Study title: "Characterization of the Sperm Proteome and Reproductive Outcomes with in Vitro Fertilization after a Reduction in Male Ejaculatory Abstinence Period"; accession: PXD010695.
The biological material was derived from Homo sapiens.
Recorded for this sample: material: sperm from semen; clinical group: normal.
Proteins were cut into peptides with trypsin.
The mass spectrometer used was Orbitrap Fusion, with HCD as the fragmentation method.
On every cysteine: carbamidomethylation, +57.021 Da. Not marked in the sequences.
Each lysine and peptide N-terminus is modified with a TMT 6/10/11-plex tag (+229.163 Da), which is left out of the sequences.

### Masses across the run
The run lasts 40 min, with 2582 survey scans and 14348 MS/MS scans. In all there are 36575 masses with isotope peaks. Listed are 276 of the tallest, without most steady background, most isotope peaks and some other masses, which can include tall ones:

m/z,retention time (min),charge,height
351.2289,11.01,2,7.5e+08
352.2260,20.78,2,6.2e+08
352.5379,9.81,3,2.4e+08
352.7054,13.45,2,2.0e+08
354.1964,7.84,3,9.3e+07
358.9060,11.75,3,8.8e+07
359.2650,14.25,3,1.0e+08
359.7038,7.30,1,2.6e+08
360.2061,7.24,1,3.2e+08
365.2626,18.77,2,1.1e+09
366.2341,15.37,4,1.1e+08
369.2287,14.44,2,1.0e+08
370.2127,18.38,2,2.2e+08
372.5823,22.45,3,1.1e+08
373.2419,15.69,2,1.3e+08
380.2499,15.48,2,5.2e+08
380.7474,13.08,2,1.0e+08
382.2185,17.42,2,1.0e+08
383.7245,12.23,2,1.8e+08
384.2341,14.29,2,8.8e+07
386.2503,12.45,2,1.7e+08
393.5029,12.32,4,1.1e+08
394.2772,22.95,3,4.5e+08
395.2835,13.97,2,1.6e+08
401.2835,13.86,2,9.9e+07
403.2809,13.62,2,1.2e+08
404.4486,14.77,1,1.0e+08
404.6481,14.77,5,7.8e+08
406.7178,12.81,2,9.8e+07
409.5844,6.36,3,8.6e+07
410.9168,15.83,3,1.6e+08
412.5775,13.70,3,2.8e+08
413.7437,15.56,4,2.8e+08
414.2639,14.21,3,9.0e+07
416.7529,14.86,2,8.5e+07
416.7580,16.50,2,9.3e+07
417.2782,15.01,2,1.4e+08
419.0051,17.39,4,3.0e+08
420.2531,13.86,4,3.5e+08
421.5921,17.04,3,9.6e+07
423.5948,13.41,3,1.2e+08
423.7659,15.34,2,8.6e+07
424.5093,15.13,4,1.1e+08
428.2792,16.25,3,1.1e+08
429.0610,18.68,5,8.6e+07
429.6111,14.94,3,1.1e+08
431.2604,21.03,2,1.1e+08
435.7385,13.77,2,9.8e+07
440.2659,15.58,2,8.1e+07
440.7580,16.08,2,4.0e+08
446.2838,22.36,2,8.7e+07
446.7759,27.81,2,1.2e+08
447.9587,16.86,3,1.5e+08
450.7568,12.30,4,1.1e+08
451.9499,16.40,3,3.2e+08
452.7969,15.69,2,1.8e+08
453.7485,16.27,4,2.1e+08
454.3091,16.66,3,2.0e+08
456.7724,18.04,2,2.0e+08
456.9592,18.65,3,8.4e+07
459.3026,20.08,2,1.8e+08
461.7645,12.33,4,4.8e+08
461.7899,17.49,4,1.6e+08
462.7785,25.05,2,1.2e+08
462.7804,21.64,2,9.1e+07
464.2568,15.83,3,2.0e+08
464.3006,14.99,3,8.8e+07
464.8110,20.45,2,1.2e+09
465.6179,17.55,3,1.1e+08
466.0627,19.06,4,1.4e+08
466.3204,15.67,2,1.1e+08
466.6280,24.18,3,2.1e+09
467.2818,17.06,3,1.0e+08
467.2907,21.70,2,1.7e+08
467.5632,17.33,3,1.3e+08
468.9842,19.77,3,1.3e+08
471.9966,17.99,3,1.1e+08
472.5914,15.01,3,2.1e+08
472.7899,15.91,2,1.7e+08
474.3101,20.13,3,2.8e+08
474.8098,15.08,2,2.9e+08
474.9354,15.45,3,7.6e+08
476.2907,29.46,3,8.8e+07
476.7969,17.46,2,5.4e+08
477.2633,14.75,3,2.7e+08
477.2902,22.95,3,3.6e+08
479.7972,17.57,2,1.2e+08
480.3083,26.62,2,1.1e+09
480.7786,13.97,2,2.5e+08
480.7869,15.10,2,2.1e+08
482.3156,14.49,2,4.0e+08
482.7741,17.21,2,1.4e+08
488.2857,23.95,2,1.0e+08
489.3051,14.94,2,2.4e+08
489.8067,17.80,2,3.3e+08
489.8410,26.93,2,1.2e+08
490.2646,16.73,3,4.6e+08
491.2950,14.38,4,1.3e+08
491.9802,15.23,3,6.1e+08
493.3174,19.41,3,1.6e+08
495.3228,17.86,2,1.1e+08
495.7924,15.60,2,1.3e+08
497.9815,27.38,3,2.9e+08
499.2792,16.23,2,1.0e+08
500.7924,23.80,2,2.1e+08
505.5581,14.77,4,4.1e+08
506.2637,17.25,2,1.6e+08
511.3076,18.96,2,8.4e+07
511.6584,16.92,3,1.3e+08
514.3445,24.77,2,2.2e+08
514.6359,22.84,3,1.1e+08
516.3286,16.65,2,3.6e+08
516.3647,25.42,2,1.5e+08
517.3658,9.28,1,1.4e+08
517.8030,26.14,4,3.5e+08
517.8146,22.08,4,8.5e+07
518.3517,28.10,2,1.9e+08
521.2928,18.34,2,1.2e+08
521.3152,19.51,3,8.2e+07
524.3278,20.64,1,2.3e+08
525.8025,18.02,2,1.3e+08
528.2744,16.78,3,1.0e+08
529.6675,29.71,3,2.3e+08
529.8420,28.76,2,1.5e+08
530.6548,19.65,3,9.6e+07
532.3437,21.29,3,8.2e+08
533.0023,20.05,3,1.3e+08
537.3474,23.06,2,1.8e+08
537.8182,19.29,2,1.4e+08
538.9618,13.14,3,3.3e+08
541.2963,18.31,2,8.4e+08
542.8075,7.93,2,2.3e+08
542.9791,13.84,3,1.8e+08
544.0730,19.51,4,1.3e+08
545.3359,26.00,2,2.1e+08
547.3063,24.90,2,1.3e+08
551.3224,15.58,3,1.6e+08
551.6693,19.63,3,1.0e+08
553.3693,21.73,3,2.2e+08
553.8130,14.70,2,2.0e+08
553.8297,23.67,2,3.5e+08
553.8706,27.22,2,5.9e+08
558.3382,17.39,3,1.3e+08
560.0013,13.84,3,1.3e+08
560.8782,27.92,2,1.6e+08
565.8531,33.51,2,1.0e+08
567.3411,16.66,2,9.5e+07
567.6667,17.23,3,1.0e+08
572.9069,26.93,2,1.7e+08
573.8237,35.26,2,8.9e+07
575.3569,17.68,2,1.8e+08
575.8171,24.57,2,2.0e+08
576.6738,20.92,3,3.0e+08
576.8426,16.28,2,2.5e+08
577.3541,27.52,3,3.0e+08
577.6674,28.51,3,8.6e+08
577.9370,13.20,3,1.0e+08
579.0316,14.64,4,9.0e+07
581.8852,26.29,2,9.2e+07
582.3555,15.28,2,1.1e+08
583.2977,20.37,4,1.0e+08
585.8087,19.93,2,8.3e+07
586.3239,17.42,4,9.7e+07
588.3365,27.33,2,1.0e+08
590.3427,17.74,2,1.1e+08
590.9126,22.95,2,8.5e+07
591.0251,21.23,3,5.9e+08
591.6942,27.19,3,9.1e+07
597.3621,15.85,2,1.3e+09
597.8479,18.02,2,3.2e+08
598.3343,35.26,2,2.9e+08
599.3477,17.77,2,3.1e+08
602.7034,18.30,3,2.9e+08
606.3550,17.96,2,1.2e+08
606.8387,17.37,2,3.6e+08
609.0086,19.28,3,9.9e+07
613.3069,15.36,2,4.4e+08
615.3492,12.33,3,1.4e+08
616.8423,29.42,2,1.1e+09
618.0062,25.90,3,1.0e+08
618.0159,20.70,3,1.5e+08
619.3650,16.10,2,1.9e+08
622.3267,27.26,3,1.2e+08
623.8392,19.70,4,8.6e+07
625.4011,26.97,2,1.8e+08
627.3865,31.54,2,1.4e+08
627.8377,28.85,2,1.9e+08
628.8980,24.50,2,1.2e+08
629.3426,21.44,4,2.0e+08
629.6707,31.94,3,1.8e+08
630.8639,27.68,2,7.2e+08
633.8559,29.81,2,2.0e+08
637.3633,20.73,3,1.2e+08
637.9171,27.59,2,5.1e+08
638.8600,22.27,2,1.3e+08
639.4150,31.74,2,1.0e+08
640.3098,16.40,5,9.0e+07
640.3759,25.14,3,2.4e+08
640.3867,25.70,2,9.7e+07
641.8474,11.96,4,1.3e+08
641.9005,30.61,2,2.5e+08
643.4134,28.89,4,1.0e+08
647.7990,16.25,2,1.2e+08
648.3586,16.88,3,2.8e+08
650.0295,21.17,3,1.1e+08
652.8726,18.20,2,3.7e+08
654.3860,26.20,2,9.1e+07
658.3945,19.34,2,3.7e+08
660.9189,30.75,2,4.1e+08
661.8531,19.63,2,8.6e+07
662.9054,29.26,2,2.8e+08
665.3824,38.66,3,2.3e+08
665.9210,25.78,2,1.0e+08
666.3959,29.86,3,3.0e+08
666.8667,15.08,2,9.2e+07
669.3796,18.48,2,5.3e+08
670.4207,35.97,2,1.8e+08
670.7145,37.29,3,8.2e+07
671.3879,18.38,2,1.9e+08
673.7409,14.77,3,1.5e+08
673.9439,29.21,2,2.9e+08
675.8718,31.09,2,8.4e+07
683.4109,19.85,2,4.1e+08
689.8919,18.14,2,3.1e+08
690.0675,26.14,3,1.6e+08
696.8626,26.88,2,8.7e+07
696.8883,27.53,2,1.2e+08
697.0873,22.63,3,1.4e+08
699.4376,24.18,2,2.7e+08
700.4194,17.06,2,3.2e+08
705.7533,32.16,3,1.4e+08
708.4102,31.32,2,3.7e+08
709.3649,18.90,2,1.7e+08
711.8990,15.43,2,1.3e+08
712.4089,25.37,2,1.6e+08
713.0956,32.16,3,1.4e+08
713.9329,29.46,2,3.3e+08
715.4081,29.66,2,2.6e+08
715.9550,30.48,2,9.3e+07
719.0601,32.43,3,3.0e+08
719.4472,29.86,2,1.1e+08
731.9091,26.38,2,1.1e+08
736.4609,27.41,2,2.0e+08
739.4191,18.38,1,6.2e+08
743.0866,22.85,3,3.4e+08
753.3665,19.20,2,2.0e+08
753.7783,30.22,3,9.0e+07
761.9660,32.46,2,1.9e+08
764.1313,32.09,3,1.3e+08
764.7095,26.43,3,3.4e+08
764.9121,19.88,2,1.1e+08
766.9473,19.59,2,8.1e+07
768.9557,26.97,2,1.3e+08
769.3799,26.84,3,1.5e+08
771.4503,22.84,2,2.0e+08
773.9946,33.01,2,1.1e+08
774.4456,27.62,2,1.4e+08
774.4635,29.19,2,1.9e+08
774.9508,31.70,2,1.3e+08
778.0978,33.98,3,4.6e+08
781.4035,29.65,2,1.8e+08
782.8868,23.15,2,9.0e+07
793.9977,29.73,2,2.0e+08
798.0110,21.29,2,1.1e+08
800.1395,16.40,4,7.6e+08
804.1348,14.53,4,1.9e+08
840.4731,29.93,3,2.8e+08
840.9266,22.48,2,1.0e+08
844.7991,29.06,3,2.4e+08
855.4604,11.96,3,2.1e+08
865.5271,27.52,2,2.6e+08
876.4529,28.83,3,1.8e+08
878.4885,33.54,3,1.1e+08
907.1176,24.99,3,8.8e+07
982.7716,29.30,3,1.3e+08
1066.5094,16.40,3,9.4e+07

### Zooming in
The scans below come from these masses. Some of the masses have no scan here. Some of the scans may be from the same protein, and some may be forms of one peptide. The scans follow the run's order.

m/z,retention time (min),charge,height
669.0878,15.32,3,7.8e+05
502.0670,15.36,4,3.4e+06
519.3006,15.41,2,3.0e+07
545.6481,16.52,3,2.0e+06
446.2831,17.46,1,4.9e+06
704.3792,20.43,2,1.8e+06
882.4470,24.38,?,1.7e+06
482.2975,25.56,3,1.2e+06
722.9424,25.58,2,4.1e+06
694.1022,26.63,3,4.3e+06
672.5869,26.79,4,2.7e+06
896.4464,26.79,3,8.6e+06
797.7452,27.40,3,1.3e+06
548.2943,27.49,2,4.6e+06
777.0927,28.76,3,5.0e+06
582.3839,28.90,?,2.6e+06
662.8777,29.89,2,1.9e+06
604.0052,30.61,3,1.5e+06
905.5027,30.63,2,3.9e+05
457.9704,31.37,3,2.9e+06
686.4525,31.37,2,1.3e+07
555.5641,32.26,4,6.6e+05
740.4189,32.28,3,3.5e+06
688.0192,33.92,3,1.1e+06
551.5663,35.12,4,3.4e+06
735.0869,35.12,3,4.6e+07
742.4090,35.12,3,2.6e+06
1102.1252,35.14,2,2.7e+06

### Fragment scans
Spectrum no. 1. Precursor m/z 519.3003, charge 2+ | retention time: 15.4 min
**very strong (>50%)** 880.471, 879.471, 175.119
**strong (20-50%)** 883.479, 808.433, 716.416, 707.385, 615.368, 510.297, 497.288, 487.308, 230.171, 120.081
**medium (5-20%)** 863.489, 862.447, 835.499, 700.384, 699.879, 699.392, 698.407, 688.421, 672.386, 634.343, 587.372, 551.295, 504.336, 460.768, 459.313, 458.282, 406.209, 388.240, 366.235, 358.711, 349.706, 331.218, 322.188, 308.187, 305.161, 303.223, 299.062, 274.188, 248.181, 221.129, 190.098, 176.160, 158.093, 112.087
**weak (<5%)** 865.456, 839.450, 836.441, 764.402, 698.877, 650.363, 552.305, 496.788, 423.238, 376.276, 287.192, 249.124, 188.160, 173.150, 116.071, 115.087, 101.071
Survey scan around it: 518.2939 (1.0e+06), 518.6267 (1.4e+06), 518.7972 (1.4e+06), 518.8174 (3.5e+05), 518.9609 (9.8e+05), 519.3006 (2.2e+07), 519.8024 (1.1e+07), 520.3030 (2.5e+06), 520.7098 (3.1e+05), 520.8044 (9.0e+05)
Best hit: TGVQTFR
Match probability: 99%
Alternatives: none
Source protein: Coatomer subunit alpha (COPA, P53621)
Interpreted peaks:
- 101.071: imm Q
- 112.087: imm R-NH3
- 120.081: imm F
- 158.093: y1-NH3
- 175.119: y1
- 221.129: internal-TF-CO
- 230.171: cleaved tag
- 249.124: internal-TF
- 303.223: a1
- 305.161: y2-NH3
- 322.188: y2
- 331.218: b1
- 388.240: b2
- 406.209: y3-NH3
- 423.238: y3
- 459.313: a3
- 487.308: b3
- 510.297: parent-H2O 2+
- 551.295: y4
- 587.372: a4
- 615.368: b4
- 650.363: y5
- 688.421: a5
- 698.407: b5-H2O
- 699.392: b5-NH3
- 707.385: y6
- 716.416: b5
- 863.489: b6

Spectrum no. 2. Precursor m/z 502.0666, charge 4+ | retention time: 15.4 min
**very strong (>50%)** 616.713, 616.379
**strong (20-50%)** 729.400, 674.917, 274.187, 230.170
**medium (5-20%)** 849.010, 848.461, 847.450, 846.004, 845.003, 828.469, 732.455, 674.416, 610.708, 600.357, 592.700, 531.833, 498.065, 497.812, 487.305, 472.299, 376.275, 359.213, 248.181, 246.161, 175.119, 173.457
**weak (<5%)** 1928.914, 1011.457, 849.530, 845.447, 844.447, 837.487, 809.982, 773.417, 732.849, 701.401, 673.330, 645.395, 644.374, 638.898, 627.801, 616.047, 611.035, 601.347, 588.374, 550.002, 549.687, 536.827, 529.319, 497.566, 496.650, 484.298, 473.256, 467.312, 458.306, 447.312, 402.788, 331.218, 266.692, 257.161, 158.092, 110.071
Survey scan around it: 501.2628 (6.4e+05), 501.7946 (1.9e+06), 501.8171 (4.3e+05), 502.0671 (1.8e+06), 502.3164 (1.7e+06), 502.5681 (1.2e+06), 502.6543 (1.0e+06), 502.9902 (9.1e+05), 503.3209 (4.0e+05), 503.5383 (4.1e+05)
Best hit: EKNLEEAKK
Match probability: 90%
Alternatives: none
Source protein: Asparagine--tRNA ligase, cytoplasmic (NARS1, O43776)
Interpreted peaks:
- 230.170: cleaved tag
- 331.218: a1
- 359.213: b1
- 376.275: y1
- 402.788: y3 2+
- 458.306: y4-H2O 2+
- 467.312: y4 2+
- 472.299: b4 2+
- 497.566: parent-H2O 4+
- 497.812: parent-NH3 4+
- 498.065: parent-NH3 4+ M+1
- 531.833: y5 2+
- 536.827: b5 2+
- 549.687: y8 3+
- 588.374: y6 2+
- 601.347: b6 2+
- 645.395: y7 2+
Probably mixed in: EIGAEVR (2+), giving y1 175.119, y2 274.187, b3 529.319, b4 600.357, y6 644.374, b5 729.400, b6 828.469

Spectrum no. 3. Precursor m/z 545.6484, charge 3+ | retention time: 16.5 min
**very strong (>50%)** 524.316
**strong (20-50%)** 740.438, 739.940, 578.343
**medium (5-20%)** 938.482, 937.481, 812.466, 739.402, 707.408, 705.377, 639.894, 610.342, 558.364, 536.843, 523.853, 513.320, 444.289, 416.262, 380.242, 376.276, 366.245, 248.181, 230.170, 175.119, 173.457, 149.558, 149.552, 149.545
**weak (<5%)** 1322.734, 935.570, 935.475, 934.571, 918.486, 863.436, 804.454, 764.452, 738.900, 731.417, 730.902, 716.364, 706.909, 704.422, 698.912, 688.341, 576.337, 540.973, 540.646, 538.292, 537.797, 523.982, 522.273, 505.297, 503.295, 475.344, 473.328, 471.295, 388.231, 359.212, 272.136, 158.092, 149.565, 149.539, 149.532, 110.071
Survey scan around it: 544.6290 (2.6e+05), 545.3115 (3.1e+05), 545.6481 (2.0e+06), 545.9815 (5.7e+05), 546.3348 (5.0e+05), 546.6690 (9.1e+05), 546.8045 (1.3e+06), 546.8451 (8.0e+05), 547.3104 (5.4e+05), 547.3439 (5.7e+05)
Best hit: GKDM[+15.9949]VVDIQR
Match probability: 90%
Alternatives: none
Source protein: Nuclear migration protein nudC (NUDC, Q9Y266)
Interpreted peaks:
- 158.092: y1-NH3
- 175.119: y1
- 230.170: cleaved tag
- 380.242: b3 2+
- 416.262: y3
- 503.295: b5 2+
- 524.316: parent-CH4SO 3+
- 610.342: b7 2+
- 812.466: y7-CH4SO

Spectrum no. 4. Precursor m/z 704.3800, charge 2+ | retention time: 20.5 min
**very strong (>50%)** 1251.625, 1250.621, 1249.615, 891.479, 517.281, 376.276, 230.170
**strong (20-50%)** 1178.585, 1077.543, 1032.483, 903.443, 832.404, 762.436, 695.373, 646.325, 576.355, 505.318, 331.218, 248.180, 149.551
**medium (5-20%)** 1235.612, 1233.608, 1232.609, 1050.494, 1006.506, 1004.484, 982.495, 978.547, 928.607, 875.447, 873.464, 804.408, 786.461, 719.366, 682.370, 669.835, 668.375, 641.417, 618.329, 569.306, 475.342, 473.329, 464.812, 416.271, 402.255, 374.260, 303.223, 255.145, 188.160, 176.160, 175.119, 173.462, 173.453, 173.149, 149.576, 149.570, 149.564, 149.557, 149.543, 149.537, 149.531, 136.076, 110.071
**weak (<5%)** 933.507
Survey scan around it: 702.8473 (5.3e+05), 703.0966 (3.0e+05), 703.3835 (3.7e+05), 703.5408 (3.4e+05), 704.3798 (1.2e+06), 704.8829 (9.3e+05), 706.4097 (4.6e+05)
Best hit: TADEWAEK
Match probability: 99%
Alternatives: none
Source protein: EF-hand calcium-binding domain-containing protein 6 (EFCAB6, Q5THR3)
Interpreted peaks:
- 230.170: cleaved tag
- 303.223: a1
- 331.218: b1
- 374.260: a2
- 376.276: y1
- 402.255: b2
- 505.318: y2
- 517.281: b3
- 576.355: y3
- 618.329: a4
- 646.325: b4
- 695.373: parent-H2O 2+
- 762.436: y4
- 804.408: a5
- 832.404: b5
- 873.464: y5-H2O
- 875.447: a6
- 891.479: y5
- 903.443: b6
- 1004.484: a7
- 1006.506: y6
- 1032.483: b7
- 1077.543: y7

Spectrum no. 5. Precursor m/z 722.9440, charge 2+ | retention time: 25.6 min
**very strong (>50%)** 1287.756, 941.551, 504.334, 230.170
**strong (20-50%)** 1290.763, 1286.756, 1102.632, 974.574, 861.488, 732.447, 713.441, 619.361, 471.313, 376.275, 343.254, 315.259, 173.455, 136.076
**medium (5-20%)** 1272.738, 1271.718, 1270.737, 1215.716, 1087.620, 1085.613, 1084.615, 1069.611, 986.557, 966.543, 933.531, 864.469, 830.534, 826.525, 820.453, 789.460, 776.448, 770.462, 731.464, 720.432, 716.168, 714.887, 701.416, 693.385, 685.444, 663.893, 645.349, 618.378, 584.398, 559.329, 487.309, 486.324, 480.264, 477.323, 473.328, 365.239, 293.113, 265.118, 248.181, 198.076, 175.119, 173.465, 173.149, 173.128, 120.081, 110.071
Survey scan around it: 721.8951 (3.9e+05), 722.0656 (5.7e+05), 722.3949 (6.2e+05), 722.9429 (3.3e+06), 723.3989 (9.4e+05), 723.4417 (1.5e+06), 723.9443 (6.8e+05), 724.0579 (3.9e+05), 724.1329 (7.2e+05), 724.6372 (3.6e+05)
Best hit: LQLEIDQK
Match probability: 99%
Alternatives: none
Source protein: Nuclear migration protein nudC (NUDC, Q9Y266)
Interpreted peaks:
- 230.170: cleaved tag
- 315.259: a1
- 343.254: b1
- 376.275: y1
- 471.313: b2
- 486.324: y2-H2O
- 487.309: y2-NH3
- 504.334: y2
- 584.398: b3
- 619.361: y3
- 685.444: a4
- 713.441: b4
- 732.447: y4
- 826.525: b5
- 861.488: y5
- 941.551: b6
- 974.574: y6
- 1069.611: b7
- 1084.615: y7-H2O
- 1085.613: y7-NH3
- 1102.632: y7

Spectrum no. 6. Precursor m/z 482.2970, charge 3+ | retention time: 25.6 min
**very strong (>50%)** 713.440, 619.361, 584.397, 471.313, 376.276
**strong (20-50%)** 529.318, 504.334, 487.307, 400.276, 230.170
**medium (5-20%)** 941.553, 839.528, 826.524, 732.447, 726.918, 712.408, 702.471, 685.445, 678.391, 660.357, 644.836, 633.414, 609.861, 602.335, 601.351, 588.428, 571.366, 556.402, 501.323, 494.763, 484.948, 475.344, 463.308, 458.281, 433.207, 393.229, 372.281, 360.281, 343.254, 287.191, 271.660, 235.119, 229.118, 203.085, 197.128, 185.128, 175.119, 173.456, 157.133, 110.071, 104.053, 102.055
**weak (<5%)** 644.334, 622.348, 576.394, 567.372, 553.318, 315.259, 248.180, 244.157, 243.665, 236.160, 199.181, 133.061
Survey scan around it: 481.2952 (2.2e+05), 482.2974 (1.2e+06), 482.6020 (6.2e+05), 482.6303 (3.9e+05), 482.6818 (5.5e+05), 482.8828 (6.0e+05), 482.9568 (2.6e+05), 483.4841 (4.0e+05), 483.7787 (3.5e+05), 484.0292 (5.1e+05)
Same neutral mass as scan 5, at another charge and at about the same time. Recurring here: scan 5's b3, b4, b5, b6, y1, y2, y3 and y4.
Best hit: LQLEIDQK
Match probability: 99%
Alternatives: none
Source protein: Nuclear migration protein nudC (NUDC, Q9Y266)
Interpreted peaks:
- 102.055: imm E
- 229.118: internal-ID
- 230.170: cleaved tag
- 244.157: y2-NH3 2+
- 315.259: a1
- 343.254: b1
- 376.276: y1
- 471.313: b2
- 487.307: y2-NH3
- 504.334: y2
- 556.402: a3
- 567.372: b3-NH3
- 584.397: b3
- 601.351: y3-H2O
- 602.335: y3-NH3
- 619.361: y3
- 685.445: a4
- 713.440: b4
- 732.447: y4
- 826.524: b5
- 941.553: b6
Probably mixed in: GLEMALLPHLHEHNLVK (5+), giving b2 400.276, y2 475.344, b3 529.318, y3 588.428, b4 660.357, y4 702.471, y5 839.528

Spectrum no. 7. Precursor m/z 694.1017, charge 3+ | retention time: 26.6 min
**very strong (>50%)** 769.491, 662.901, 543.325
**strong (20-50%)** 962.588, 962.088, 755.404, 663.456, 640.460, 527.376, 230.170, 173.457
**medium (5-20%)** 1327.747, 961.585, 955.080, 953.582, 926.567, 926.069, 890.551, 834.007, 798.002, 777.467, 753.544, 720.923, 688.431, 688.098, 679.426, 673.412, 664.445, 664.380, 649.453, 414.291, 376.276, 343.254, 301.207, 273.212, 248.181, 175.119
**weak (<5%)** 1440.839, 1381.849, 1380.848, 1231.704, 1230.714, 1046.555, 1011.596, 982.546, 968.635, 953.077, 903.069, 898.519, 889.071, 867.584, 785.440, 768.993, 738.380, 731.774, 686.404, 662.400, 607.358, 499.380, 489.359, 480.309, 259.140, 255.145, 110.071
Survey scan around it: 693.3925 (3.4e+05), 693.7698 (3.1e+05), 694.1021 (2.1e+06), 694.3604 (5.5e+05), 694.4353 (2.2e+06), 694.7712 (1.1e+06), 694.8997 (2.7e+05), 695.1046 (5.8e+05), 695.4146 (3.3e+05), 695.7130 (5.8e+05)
Best hit: ALLIINTKPDGPITR
Match probability: 99%
Alternatives: none
Source protein: EF-hand calcium-binding domain-containing protein 6 (EFCAB6, Q5THR3)
Interpreted peaks:
- 175.119: y1
- 230.170: cleaved tag
- 259.140: y2-NH3
- 273.212: a1
- 301.207: b1
- 414.291: b2
- 499.380: a3
- 527.376: b3
- 543.325: y5
- 607.358: y9 2+
- 640.460: b4
- 663.456: b8 2+
- 664.380: y10 2+
- 688.098: parent-H2O 3+
- 688.431: parent-NH3 3+
- 720.923: y11 2+
- 738.380: y7-NH3
- 753.544: b5
- 755.404: y7
- 769.491: b10 2+
- 777.467: y12 2+
- 798.002: b11 2+
- 834.007: y13 2+
- 867.584: b6
- 890.551: y14 2+
- 903.069: b13 2+
- 968.635: b7
- 1327.747: y10
- 1440.839: y11

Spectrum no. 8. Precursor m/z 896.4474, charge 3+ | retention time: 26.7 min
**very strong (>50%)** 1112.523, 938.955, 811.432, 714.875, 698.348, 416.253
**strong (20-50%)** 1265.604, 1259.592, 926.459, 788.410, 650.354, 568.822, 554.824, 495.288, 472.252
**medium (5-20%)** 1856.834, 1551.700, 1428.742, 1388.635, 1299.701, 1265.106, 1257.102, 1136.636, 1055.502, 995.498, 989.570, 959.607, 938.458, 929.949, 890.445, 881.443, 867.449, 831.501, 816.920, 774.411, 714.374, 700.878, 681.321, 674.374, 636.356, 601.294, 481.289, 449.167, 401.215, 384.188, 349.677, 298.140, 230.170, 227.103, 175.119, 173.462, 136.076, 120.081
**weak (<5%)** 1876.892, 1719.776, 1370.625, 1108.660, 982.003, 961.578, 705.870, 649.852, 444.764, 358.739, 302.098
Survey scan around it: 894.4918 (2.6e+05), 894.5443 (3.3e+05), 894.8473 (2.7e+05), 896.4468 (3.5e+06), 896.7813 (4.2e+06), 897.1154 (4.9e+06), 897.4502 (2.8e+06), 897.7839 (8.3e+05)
Best hit: KEDGTFYEFGEDIPEAPER
Match probability: 99%
Alternatives: none
Source protein: Asparagine--tRNA ligase, cytoplasmic (NARS1, O43776)
Interpreted peaks:
- 120.081: imm F
- 136.076: imm Y
- 175.119: y1
- 227.103: internal-PE
- 230.170: cleaved tag
- 298.140: internal-PEA
- 302.098: internal-EDG
- 349.677: y6 2+
- 358.739: b2 2+
- 384.188: y3-NH3
- 401.215: y3
- 416.253: b3 2+
- 444.764: b4 2+
- 449.167: internal-FGED
- 472.252: y4
- 495.288: b5 2+
- 568.822: b6 2+
- 601.294: y5
- 650.354: b7 2+
- 681.321: y6-NH3
- 698.348: y6
- 705.870: b8-H2O 2+
- 714.875: b8 2+
- 788.410: b9 2+
- 811.432: y7
- 816.920: b10 2+
- 831.501: b3
- 881.443: b11 2+
- 890.445: parent-H2O 3+
- 926.459: y8
- 929.949: b12-H2O 2+
- 938.955: b12 2+
- 961.578: a5
- 989.570: b5
- 995.498: b13 2+
- 1055.502: y9
- 1112.523: y10
- 1136.636: b6
- 1257.102: b18 2+
- 1259.592: y11
- 1299.701: b7
- 1370.625: y12-H2O
- 1388.635: y12
- 1428.742: b8
- 1551.700: y13
- 1856.834: y16
- 1876.892: b12

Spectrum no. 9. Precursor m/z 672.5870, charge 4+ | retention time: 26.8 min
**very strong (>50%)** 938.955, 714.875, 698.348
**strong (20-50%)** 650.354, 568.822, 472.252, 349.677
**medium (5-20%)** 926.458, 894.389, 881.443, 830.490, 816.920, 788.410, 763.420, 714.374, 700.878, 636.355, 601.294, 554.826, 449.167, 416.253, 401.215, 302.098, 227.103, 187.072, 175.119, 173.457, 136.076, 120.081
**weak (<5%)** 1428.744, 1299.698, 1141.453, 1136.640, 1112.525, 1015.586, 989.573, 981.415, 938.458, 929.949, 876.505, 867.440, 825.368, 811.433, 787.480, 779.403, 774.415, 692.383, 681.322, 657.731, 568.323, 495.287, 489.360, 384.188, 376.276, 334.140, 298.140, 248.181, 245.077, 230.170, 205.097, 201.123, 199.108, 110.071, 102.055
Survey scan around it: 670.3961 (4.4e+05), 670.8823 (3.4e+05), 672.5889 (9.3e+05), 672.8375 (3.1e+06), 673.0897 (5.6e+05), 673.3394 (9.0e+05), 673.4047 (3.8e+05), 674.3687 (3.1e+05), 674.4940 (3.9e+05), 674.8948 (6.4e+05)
Same neutral mass as scan 8, at another charge and at about the same time. Recurring here: that scan's y3, y4, y5, y6, y6 2+, y7, y8 and y10.
Best hit: KEDGTFYEFGEDIPEAPER
Match probability: 99%
Alternatives: none
Source protein: Asparagine--tRNA ligase, cytoplasmic (NARS1, O43776)
Interpreted peaks:
- 102.055: imm E
- 120.081: imm F
- 136.076: imm Y
- 175.119: y1
- 187.072: internal-GE
- 199.108: internal-PE-CO
- 205.097: internal-FG
- 227.103: internal-PE
- 230.170: cleaved tag
- 245.077: internal-ED
- 298.140: internal-PEA
- 302.098: internal-EDG
- 334.140: internal-EFG
- 349.677: y6 2+
- 384.188: y3-NH3
- 401.215: y3
- 416.253: b3 2+
- 449.167: internal-FGED
- 472.252: y4
- 495.287: b5 2+
- 568.822: b6 2+
- 601.294: y5
- 650.354: b7 2+
- 681.322: y6-NH3
- 698.348: y6
- 714.875: b8 2+
- 779.403: b9-H2O 2+
- 788.410: b9 2+
- 811.433: y7
- 816.920: b10 2+
- 881.443: b11 2+
- 926.458: y8
- 929.949: b12-H2O 2+
- 938.955: b12 2+
- 989.573: b5
- 1112.525: y10
- 1136.640: b6
- 1299.698: b7
- 1428.744: b8

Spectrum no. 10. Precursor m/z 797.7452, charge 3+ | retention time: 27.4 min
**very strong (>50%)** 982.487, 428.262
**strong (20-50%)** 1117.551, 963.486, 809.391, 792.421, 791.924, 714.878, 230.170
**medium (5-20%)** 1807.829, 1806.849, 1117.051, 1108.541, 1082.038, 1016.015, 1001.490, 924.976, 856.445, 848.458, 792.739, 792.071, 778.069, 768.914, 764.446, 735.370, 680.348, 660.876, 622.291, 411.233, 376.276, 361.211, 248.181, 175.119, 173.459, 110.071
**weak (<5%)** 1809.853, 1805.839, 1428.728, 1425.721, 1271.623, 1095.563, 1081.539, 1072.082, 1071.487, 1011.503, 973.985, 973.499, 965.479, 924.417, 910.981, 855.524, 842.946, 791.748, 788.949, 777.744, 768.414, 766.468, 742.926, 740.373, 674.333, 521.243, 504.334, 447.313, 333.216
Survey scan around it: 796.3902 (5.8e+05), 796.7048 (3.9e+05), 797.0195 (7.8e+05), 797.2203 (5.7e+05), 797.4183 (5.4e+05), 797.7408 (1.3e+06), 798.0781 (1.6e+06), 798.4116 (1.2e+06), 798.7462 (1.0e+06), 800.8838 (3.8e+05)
Best hit: MCTLIDKFDEHDGPVR
Match probability: 99%
Alternatives: none
Source protein: Coatomer subunit alpha (COPA, P53621)
Interpreted peaks:
- 110.071: imm H
- 175.119: y1
- 230.170: cleaved tag
- 333.216: a1
- 361.211: b1
- 411.233: y4-NH3
- 428.262: y4
- 521.243: b2
- 622.291: b3
- 660.876: b7 2+
- 680.348: y6
- 714.878: y10 2+
- 735.370: b4
- 791.748: parent-H2O 3+
- 791.924: b9 2+
- 792.071: parent-NH3 3+
- 792.421: b9 2+ M+1
- 809.391: y7
- 848.458: b5
- 856.445: b10 2+
- 924.417: y8
- 924.976: b11 2+
- 963.486: b6
- 982.487: b12 2+
- 1016.015: y15 2+
- 1071.487: y9

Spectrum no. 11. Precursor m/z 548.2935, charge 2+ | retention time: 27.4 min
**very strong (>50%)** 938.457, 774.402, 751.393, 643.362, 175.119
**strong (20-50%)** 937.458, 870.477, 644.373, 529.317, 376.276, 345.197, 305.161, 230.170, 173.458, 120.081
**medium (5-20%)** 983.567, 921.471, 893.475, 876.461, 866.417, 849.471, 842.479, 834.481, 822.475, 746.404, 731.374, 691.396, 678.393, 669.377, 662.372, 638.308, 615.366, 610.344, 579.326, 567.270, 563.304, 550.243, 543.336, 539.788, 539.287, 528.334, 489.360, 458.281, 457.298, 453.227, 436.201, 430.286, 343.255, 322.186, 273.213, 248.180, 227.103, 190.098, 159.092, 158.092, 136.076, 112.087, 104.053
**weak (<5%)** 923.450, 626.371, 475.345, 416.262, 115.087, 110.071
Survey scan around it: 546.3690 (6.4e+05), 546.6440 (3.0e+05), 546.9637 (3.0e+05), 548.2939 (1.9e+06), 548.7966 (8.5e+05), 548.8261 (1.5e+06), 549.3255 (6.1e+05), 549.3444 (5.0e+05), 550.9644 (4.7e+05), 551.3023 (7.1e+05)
Best hit: DLANMFR
Match probability: 99%
Alternatives: none
Source protein: NmrA-like family domain-containing protein 1 (NMRAL1, Q9HBL8)
Interpreted peaks:
- 104.053: imm M
- 112.087: imm R-NH3
- 120.081: imm F
- 158.092: y1-NH3
- 175.119: y1
- 230.170: cleaved tag
- 305.161: y2-NH3
- 322.186: y2
- 345.197: b1
- 430.286: a2
- 436.201: y3-NH3
- 453.227: y3
- 458.281: b2
- 529.317: b3
- 539.287: parent-H2O 2+
- 539.788: parent-H2O 2+ M+1
- 550.243: y4-NH3
- 567.270: y4
- 615.366: a4
- 638.308: y5
- 643.362: b4
- 746.404: a5
- 751.393: y6
- 774.402: b5
- 893.475: a6
- 921.471: b6

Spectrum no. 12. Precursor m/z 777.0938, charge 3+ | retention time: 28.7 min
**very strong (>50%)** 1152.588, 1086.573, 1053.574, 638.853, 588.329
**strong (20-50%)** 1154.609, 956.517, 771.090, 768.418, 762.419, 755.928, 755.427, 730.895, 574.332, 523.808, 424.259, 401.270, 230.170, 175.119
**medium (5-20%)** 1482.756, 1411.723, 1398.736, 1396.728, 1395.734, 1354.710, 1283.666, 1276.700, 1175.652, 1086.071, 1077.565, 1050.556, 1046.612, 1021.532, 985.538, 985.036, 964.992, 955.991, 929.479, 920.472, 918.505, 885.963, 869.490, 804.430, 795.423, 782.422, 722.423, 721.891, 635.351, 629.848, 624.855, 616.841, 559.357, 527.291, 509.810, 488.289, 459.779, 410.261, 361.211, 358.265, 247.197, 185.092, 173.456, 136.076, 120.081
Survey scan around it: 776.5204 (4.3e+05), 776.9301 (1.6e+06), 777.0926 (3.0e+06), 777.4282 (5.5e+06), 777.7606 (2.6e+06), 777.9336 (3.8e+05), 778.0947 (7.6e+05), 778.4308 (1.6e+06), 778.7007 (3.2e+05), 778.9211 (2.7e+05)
Best hit: MKEAGAETPSFYSALLR
Match probability: 99%
Alternatives: none
Source protein: EF-hand calcium-binding domain-containing protein 6 (EFCAB6, Q5THR3)
Interpreted peaks:
- 120.081: imm F
- 136.076: imm Y
- 175.119: y1
- 185.092: internal-PS
- 230.170: cleaved tag
- 361.211: b1
- 424.259: b3 2+
- 459.779: b4 2+
- 488.289: b5 2+
- 523.808: b6 2+
- 527.291: y9 2+
- 559.357: y5
- 588.329: b7 2+
- 629.848: b8-H2O 2+
- 638.853: b8 2+
- 721.891: b10-H2O 2+
- 722.423: y6
- 730.895: b10 2+
- 771.090: parent-H2O 3+
- 795.423: b11-H2O 2+
- 804.430: b11 2+
- 869.490: y7
- 885.963: b12 2+
- 920.472: b13-H2O 2+
- 929.479: b13 2+
- 955.991: b14-H2O 2+
- 956.517: y8
- 964.992: b14 2+
- 985.036: y16 2+
- 985.538: y16 2+ M+1
- 1021.532: b15 2+
- 1046.612: b6
- 1053.574: y9
- 1175.652: b7
- 1276.700: b8
- 1283.666: y11
- 1354.710: y12
- 1411.723: y13
- 1482.756: y14

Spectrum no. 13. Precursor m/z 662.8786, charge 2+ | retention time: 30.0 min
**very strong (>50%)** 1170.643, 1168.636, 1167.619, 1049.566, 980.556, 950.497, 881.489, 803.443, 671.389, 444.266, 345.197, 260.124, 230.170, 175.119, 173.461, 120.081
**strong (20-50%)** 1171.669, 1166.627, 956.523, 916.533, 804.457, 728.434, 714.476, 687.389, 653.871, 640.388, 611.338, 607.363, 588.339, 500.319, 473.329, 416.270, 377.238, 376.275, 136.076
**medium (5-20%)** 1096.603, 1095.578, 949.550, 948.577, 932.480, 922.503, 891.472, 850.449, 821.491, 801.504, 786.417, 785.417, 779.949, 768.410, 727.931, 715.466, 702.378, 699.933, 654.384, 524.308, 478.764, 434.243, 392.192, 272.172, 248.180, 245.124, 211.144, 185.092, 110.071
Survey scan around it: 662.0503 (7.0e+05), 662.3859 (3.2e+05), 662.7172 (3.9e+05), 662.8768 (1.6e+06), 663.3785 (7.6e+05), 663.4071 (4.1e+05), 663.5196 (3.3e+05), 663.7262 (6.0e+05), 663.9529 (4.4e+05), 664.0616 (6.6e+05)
Best hit: DVPVYLFSR
Match probability: 99%
Alternatives: none
Source protein: Glucose 1,6-bisphosphate synthase (PGM2L1, Q6PCE3)
Interpreted peaks:
- 120.081: imm F
- 136.076: imm Y
- 175.119: y1
- 230.170: cleaved tag
- 245.124: y2-NH3
- 345.197: b1
- 392.192: y3-NH3
- 416.270: a2
- 444.266: b2
- 640.388: b4
- 653.871: parent-H2O 2+
- 803.443: b5
- 881.489: y7
- 916.533: b6
- 980.556: y8

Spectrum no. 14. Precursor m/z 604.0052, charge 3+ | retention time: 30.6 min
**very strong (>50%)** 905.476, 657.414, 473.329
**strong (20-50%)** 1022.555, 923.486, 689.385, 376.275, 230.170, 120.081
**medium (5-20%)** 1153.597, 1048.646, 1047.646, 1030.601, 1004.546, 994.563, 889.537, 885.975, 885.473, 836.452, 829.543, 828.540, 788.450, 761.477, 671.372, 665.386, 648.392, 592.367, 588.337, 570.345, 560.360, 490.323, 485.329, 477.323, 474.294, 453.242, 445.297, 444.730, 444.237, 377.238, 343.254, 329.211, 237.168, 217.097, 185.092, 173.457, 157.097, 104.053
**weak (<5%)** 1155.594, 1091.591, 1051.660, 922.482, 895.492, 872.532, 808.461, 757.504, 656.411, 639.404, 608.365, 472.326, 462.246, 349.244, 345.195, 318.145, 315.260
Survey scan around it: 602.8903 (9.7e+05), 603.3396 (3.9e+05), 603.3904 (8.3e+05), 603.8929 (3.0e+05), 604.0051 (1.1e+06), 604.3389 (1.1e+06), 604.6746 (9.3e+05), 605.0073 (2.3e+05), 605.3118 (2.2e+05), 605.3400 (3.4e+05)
Best hit: IMNTFSVMPSPK
Match probability: 99%
Alternatives: none
Source protein: Tubulin beta-2A chain (TUBB2A, Q13885) (or a close relative)
Interpreted peaks:
- 104.053: imm M
- 120.081: imm F
- 157.097: internal-PS-CO
- 185.092: internal-PS
- 230.170: cleaved tag
- 237.168: y2 2+
- 315.260: a1
- 329.211: y4 2+
- 343.254: b1
- 376.275: y1
- 473.329: y2
- 474.294: b2
- 560.360: y3
- 588.337: b3
- 639.404: y4-H2O
- 657.414: y4
- 671.372: b4-H2O
- 689.385: b4
- 788.450: y5
- 808.461: a5
- 836.452: b5
- 895.492: a6
- 905.476: b6-H2O
- 923.486: b6
- 994.563: a7
- 1004.546: b7-H2O
- 1022.555: b7
- 1153.597: b8

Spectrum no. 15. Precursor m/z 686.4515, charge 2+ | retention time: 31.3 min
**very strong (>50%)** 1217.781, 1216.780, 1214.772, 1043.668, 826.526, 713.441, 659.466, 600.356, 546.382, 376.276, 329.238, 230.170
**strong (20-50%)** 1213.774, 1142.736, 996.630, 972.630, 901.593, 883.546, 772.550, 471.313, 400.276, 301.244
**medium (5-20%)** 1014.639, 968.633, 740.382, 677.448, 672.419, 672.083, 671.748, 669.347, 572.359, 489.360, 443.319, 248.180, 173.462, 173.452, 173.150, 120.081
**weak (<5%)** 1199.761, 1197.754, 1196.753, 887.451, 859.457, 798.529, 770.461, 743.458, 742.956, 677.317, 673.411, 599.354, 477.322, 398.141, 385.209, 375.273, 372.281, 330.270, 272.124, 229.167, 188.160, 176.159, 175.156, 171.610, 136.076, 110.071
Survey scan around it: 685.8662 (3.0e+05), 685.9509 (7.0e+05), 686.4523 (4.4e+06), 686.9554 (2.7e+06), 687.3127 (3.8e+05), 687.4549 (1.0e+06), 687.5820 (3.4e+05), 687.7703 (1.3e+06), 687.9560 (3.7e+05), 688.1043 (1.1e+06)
Best hit: VAAEILGIK
Match probability: 99%
Alternatives: none
Source protein: Ras-related protein Rab-28 (RAB28, P51157)
Interpreted peaks:
- 230.170: cleaved tag
- 272.124: internal-AAE
- 301.244: a1
- 329.238: b1
- 372.281: a2
- 376.276: y1
- 385.209: internal-AAEI
- 400.276: b2
- 443.319: a3
- 471.313: b3
- 489.360: y2
- 546.382: y3
- 572.359: a4
- 600.356: b4
- 659.466: y4
- 677.448: parent-H2O 2+
- 713.441: b5
- 772.550: y5
- 798.529: a6
- 826.526: b6
- 883.546: b7
- 901.593: y6
- 968.633: a8
- 972.630: y7
- 996.630: b8
- 1043.668: y8

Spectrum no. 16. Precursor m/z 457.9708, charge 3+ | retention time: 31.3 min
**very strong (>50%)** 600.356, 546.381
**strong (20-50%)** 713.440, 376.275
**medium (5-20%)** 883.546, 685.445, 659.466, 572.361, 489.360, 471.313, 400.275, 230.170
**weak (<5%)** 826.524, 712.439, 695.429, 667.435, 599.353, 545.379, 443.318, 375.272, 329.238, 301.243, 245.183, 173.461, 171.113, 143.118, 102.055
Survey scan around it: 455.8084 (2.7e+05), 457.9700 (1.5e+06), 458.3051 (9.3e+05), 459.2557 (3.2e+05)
Same neutral mass as scan 15, in a different charge state and at about the same time. The peaks in common include scan 15's b4, b5, b6, b7, y1, y2, y3 and y4.
Best hit: VAAEILGIK
Match probability: 99%
Alternatives: none
Source protein: Ras-related protein Rab-28 (RAB28, P51157)
Interpreted peaks:
- 102.055: imm E
- 143.118: internal-LG-CO
- 171.113: internal-LG
- 230.170: cleaved tag
- 245.183: y2 2+
- 301.243: a1
- 329.238: b1
- 376.275: y1
- 400.275: b2
- 443.318: a3
- 471.313: b3
- 489.360: y2
- 546.381: y3
- 572.361: a4
- 600.356: b4
- 659.466: y4
- 685.445: a5
- 695.429: b5-H2O
- 713.440: b5
- 826.524: b6
- 883.546: b7

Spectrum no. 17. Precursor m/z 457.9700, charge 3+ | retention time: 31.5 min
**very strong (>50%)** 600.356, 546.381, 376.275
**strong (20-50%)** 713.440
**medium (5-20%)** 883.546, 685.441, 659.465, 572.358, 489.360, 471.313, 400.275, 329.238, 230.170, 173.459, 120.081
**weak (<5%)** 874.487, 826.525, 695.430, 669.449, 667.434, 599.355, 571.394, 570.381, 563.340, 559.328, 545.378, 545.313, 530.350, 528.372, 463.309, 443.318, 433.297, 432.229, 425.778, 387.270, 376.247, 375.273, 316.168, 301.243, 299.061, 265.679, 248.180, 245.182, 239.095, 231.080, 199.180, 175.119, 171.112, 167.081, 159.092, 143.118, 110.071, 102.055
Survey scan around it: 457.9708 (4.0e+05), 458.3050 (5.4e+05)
Same neutral mass as scan 15, in a different charge state and at about the same time. The peaks in common include scan 15's b4, b5, b6, b7, y1, y2, y3 and y4.
Best hit: VAAEILGIK
Match probability: 99%
Alternatives: none
Source protein: Ras-related protein Rab-28 (RAB28, P51157)
Interpreted peaks:
- 102.055: imm E
- 143.118: internal-LG-CO
- 171.112: internal-LG
- 230.170: cleaved tag
- 245.182: y2 2+
- 301.243: a1
- 329.238: b1
- 376.275: y1
- 400.275: b2
- 443.318: a3
- 471.313: b3
- 489.360: y2
- 528.372: y3-H2O
- 546.381: y3
- 572.358: a4
- 600.356: b4
- 659.465: y4
- 685.441: a5
- 695.430: b5-H2O
- 713.440: b5
- 826.525: b6
- 883.546: b7

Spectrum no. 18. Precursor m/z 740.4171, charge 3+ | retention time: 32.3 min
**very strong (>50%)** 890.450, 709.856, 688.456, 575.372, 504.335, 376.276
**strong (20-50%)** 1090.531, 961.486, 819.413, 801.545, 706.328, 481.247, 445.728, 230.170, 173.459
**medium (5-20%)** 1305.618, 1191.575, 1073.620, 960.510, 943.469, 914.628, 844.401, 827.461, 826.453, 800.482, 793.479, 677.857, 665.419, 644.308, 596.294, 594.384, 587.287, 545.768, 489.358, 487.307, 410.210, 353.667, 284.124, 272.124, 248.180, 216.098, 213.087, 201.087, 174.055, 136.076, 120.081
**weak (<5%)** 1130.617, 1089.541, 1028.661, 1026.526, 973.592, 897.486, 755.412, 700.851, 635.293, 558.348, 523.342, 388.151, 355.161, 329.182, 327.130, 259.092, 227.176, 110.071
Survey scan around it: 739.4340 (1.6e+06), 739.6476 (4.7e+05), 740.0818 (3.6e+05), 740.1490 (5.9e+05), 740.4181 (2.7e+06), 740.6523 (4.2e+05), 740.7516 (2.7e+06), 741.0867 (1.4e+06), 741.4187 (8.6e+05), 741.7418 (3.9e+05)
Best hit: EM[+15.9949]EALAAETNLLLAQK
Match probability: 99%
Alternatives: none
Source protein: Tektin-4 (TEKT4, Q8WW24)
Interpreted peaks:
- 201.087: internal-EA
- 216.098: internal-TN
- 227.176: internal-LL
- 230.170: cleaved tag
- 272.124: internal-AAE
- 329.182: internal-TNL
- 376.276: y1
- 487.307: y2-NH3
- 504.335: y2
- 558.348: y3-NH3
- 575.372: y3
- 635.293: b3
- 688.456: y4
- 706.328: b4
- 755.412: b5-CH4SO
- 801.545: y5
- 819.413: b5
- 826.453: b6-CH4SO
- 890.450: b6
- 897.486: b7-CH4SO
- 914.628: y6
- 943.469: b7-H2O
- 961.486: b7
- 1026.526: b8-CH4SO
- 1028.661: y7
- 1090.531: b8
- 1191.575: b9
- 1305.618: b10

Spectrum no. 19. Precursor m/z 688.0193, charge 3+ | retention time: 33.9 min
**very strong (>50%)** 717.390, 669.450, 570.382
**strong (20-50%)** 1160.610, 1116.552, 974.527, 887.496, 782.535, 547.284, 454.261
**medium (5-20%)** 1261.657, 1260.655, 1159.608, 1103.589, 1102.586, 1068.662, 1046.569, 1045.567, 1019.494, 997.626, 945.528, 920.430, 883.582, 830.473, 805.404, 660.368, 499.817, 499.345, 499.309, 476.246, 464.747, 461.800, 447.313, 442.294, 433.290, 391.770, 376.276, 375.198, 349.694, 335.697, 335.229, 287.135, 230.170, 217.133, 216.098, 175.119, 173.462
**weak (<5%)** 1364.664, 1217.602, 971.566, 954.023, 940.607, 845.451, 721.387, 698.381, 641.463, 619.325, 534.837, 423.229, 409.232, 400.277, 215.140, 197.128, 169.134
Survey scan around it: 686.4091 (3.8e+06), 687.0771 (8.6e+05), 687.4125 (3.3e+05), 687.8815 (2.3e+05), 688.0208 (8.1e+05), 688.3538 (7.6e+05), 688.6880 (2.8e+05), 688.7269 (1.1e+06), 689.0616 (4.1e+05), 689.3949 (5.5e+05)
Best hit: SHPFFTPVDWAELMR
Match probability: 90%
Alternatives: none
Source protein: Ribosomal protein S6 kinase delta-1 (RPS6KC1, Q96S38)
Interpreted peaks:
- 175.119: y1
- 230.170: cleaved tag
- 349.694: b4 2+
- 423.229: b5 2+
- 454.261: b2
- 464.747: b6-H2O 2+
- 619.325: y5
- 698.381: b4
- 805.404: y6
- 845.451: b5
- 920.430: y7
- 1019.494: y8
- 1116.552: y9
- 1217.602: y10
- 1364.664: y11

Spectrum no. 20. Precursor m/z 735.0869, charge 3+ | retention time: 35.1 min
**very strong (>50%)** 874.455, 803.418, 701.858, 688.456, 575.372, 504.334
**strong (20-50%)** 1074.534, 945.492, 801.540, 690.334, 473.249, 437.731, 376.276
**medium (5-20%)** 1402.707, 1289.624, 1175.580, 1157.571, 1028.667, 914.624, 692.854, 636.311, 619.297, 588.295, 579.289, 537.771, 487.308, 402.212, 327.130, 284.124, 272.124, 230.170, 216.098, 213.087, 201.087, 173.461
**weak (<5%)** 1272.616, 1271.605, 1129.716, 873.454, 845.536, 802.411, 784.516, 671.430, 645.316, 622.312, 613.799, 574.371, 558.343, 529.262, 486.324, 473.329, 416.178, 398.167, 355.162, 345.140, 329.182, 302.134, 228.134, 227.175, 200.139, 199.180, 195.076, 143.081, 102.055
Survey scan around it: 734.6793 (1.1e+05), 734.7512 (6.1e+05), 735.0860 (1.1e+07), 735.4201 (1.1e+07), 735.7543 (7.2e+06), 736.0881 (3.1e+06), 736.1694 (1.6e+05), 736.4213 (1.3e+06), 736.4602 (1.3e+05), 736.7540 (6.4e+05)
Compared with scan 18, the neutral mass is about 15.99 Da lighter. The peaks in common include scan 18's y1, y2, y3, y4, y5, y6 and y7. Shifted by that mass: scan 18's b3 to 619.297, b4 to 690.334, b5 to 803.418, b6 to 874.455, b7 to 945.492.
Best hit: EMEALAAETNLLLAQK
Match probability: 99%
Alternatives: none
Source protein: Tektin-4 (TEKT4, Q8WW24)
Interpreted peaks:
- 102.055: imm E
- 143.081: internal-AA
- 199.180: internal-LL-CO
- 200.139: internal-NL-CO
- 201.087: internal-EA
- 216.098: internal-TN
- 227.175: internal-LL
- 228.134: internal-NL
- 230.170: cleaved tag
- 272.124: internal-AAE
- 284.124: internal-AET-H2O
- 302.134: internal-AET
- 327.130: internal-ETN-H2O
- 329.182: internal-TNL
- 345.140: internal-ETN
- 376.276: y1
- 416.178: internal-AETN
- 486.324: y2-H2O
- 487.308: y2-NH3
- 504.334: y2
- 558.343: y3-NH3
- 575.372: y3
- 619.297: b3
- 671.430: y4-NH3
- 688.456: y4
- 690.334: b4
- 784.516: y5-NH3
- 801.540: y5
- 803.418: b5
- 874.455: b6
- 914.624: y6
- 945.492: b7
- 1028.667: y7
- 1074.534: b8
- 1129.716: y8
- 1157.571: b9-H2O
- 1175.580: b9
- 1271.605: b10-H2O
- 1272.616: b10-H2O M+1
- 1289.624: b10
- 1402.707: b11

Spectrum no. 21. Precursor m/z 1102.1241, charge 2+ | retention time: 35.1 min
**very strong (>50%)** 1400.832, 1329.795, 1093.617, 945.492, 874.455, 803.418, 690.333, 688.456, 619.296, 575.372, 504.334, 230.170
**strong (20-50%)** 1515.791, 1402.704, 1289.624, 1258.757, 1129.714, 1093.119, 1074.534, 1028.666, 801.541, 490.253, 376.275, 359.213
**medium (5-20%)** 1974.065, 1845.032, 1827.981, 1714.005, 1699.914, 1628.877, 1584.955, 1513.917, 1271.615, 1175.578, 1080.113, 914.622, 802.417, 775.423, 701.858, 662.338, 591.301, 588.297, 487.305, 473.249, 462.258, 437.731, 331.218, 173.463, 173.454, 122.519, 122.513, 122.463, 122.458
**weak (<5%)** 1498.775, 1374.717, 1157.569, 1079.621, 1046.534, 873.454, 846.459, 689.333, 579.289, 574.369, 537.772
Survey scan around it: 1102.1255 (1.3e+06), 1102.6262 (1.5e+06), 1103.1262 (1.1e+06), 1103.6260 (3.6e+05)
Same neutral mass as scan 20, at another charge and at about the same time. The peaks in common include scan 20's y1, y2, y3, y4, y5, y6, y7 and y8.
Best hit: EMEALAAETNLLLAQK
Match probability: 99%
Alternatives: none
Source protein: Tektin-4 (TEKT4, Q8WW24)
Interpreted peaks:
- 230.170: cleaved tag
- 331.218: a1
- 359.213: b1
- 376.275: y1
- 462.258: a2
- 487.305: y2-NH3
- 490.253: b2
- 504.334: y2
- 575.372: y3
- 591.301: a3
- 619.296: b3
- 662.338: a4
- 688.456: y4
- 690.333: b4
- 775.423: a5
- 801.541: y5
- 803.418: b5
- 846.459: a6
- 874.455: b6
- 914.622: y6
- 945.492: b7
- 1028.666: y7
- 1046.534: a8
- 1074.534: b8
- 1093.119: parent-H2O 2+
- 1093.617: parent-NH3 2+
- 1129.714: y8
- 1157.569: b9-H2O
- 1175.578: b9
- 1258.757: y9
- 1271.615: b10-H2O
- 1289.624: b10
- 1329.795: y10
- 1374.717: a11
- 1400.832: y11
- 1402.704: b11
- 1498.775: b12-NH3
- 1513.917: y12
- 1515.791: b12
- 1584.955: y13
- 1628.877: b13
- 1699.914: b14
- 1714.005: y14
- 1827.981: b15
- 1845.032: y15

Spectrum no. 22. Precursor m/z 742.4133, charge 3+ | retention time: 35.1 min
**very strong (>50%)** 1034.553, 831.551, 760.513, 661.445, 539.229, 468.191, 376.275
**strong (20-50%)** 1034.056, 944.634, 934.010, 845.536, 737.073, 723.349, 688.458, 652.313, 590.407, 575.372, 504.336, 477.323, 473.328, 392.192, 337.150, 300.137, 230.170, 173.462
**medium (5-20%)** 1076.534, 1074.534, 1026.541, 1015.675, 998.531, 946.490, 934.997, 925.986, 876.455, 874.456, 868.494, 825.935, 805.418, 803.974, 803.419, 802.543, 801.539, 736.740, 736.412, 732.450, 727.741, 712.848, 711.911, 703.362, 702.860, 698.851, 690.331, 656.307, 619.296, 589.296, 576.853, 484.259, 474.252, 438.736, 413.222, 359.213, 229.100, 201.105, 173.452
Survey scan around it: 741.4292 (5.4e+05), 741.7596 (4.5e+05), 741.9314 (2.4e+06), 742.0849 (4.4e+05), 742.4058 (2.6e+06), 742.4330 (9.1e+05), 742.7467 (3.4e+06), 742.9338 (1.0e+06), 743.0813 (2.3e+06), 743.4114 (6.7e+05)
Compared with scan 20, the neutral mass is about 21.98 Da heavier. Recurring here: scan 20's b4, b5, b6, y1, y2, y3, y4 and y5.
Best hit: EMEALAAETNLLLAQK, carrying a sodium ion in place of a proton (+21.982 Da) at an undetermined site
Match probability: 90%
Alternatives: none
Source protein: Tektin-4 (TEKT4, Q8WW24)
Interpreted peaks:
- 230.170: cleaved tag
- 359.213: b1
- 376.275: y1
- 504.336: y2
- 575.372: y3
- 619.296: b3
- 688.458: y4
- 690.331: b4
- 711.911: y11 2+
- 736.412: parent-H2O 3+
- 736.740: parent-NH3 3+
- 737.073: parent-NH3 3+ M+1
- 801.539: y5
- 803.419: b5
- 803.974: y13 2+
- 868.494: y14 2+
- 874.456: b6
- 934.010: y15 2+

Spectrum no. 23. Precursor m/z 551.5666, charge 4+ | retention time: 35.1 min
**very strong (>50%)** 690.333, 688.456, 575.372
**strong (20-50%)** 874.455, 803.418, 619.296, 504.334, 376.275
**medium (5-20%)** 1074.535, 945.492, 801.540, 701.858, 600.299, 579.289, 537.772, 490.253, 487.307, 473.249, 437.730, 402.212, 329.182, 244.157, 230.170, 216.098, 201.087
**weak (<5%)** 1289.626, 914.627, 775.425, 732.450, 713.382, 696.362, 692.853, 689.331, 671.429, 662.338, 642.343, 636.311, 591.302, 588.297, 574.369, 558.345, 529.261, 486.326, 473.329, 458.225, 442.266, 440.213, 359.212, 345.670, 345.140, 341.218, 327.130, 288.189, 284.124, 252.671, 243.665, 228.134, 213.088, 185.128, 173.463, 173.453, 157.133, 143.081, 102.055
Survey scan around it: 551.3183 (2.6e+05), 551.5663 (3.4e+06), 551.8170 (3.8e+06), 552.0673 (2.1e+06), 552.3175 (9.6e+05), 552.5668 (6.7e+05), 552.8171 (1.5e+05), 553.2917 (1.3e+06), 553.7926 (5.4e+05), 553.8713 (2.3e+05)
The same neutral mass as scan 20, in a different charge state and at about the same time. Recurring here: that scan's b8, b10, y1, y2, y3, y4, y5 and y6.
Best hit: EMEALAAETNLLLAQK
Match probability: 99%
Alternatives: none
Source protein: Tektin-4 (TEKT4, Q8WW24)
Interpreted peaks:
- 102.055: imm E
- 143.081: internal-AA
- 157.133: internal-AL-CO
- 185.128: internal-AL
- 201.087: internal-EA
- 216.098: internal-TN
- 228.134: internal-NL
- 230.170: cleaved tag
- 244.157: y2-NH3 2+
- 252.671: y2 2+
- 288.189: y3 2+
- 327.130: internal-ETN-H2O
- 329.182: internal-TNL
- 341.218: internal-NLL
- 345.140: internal-ETN
- 359.212: b1
- 376.275: y1
- 442.266: internal-TNLL
- 458.225: internal-ETNL
- 486.326: y2-H2O
- 487.307: y2-NH3
- 490.253: b2
- 504.334: y2
- 558.345: y3-NH3
- 575.372: y3
- 591.302: a3
- 619.296: b3
- 662.338: a4
- 671.429: y4-NH3
- 688.456: y4
- 690.333: b4
- 775.425: a5
- 801.540: y5
- 803.418: b5
- 874.455: b6
- 914.627: y6
- 945.492: b7
- 1074.535: b8
- 1289.626: b10

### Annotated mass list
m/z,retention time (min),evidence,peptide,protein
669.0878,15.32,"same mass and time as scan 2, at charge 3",EKNLEEAKK,NARS1
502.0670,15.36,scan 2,EKNLEEAKK,NARS1
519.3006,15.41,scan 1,TGVQTFR,COPA
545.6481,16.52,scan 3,GKDM[+15.9949]VVDIQR,NUDC
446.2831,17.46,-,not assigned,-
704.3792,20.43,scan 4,TADEWAEK,EFCAB6
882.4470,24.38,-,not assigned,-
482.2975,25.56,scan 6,LQLEIDQK,NUDC
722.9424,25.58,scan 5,LQLEIDQK,NUDC
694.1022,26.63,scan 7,ALLIINTKPDGPITR,EFCAB6
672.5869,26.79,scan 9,KEDGTFYEFGEDIPEAPER,NARS1
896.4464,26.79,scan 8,KEDGTFYEFGEDIPEAPER,NARS1
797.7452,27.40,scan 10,MCTLIDKFDEHDGPVR,COPA
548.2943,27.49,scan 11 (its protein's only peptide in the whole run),DLANMFR,NMRAL1 (rests on one peptide)
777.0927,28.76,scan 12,MKEAGAETPSFYSALLR,EFCAB6
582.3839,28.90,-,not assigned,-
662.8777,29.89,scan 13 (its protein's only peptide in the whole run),DVPVYLFSR,PGM2L1 (rests on one peptide)
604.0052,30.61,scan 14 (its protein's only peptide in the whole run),IMNTFSVMPSPK,TUBB2A (or a close relative) (rests on one peptide)
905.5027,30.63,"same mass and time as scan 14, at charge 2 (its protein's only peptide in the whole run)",IMNTFSVMPSPK,TUBB2A (or a close relative) (rests on one peptide)
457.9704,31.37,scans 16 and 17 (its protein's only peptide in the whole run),VAAEILGIK,RAB28 (rests on one peptide)
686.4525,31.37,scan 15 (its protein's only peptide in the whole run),VAAEILGIK,RAB28 (rests on one peptide)
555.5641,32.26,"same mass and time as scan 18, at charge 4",EM[+15.9949]EALAAETNLLLAQK,TEKT4
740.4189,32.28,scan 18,EM[+15.9949]EALAAETNLLLAQK,TEKT4
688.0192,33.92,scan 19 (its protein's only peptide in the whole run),SHPFFTPVDWAELMR,RPS6KC1 (rests on one peptide)
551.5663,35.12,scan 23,EMEALAAETNLLLAQK,TEKT4
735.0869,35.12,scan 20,EMEALAAETNLLLAQK,TEKT4
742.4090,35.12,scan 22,EMEALAAETNLLLAQK + a sodium ion in place of a proton (+21.982 Da) (site open),TEKT4
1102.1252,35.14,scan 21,EMEALAAETNLLLAQK,TEKT4

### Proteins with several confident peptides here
- Scans 1 and 10: 2 peptides of Coatomer subunit alpha (COPA, P53621). These scans cover residues 40-55 and 282-288 of its 1224 residues.
- Scans 2, 8 and 9: 2 peptides of Asparagine--tRNA ligase, cytoplasmic (NARS1, O43776). These scans cover residues 92-100 and 407-425 of its 548 residues.
- Scans 3, 5 and 6: 2 peptides of Nuclear migration protein nudC (NUDC, Q9Y266). These scans cover residues 115-122 and 195-204 of its 331 residues.
- Scans 4, 7 and 12: 3 peptides of EF-hand calcium-binding domain-containing protein 6 (EFCAB6, Q5THR3). These scans cover residues 411-425, 1141-1148 and 1411-1427 of its 1501 residues.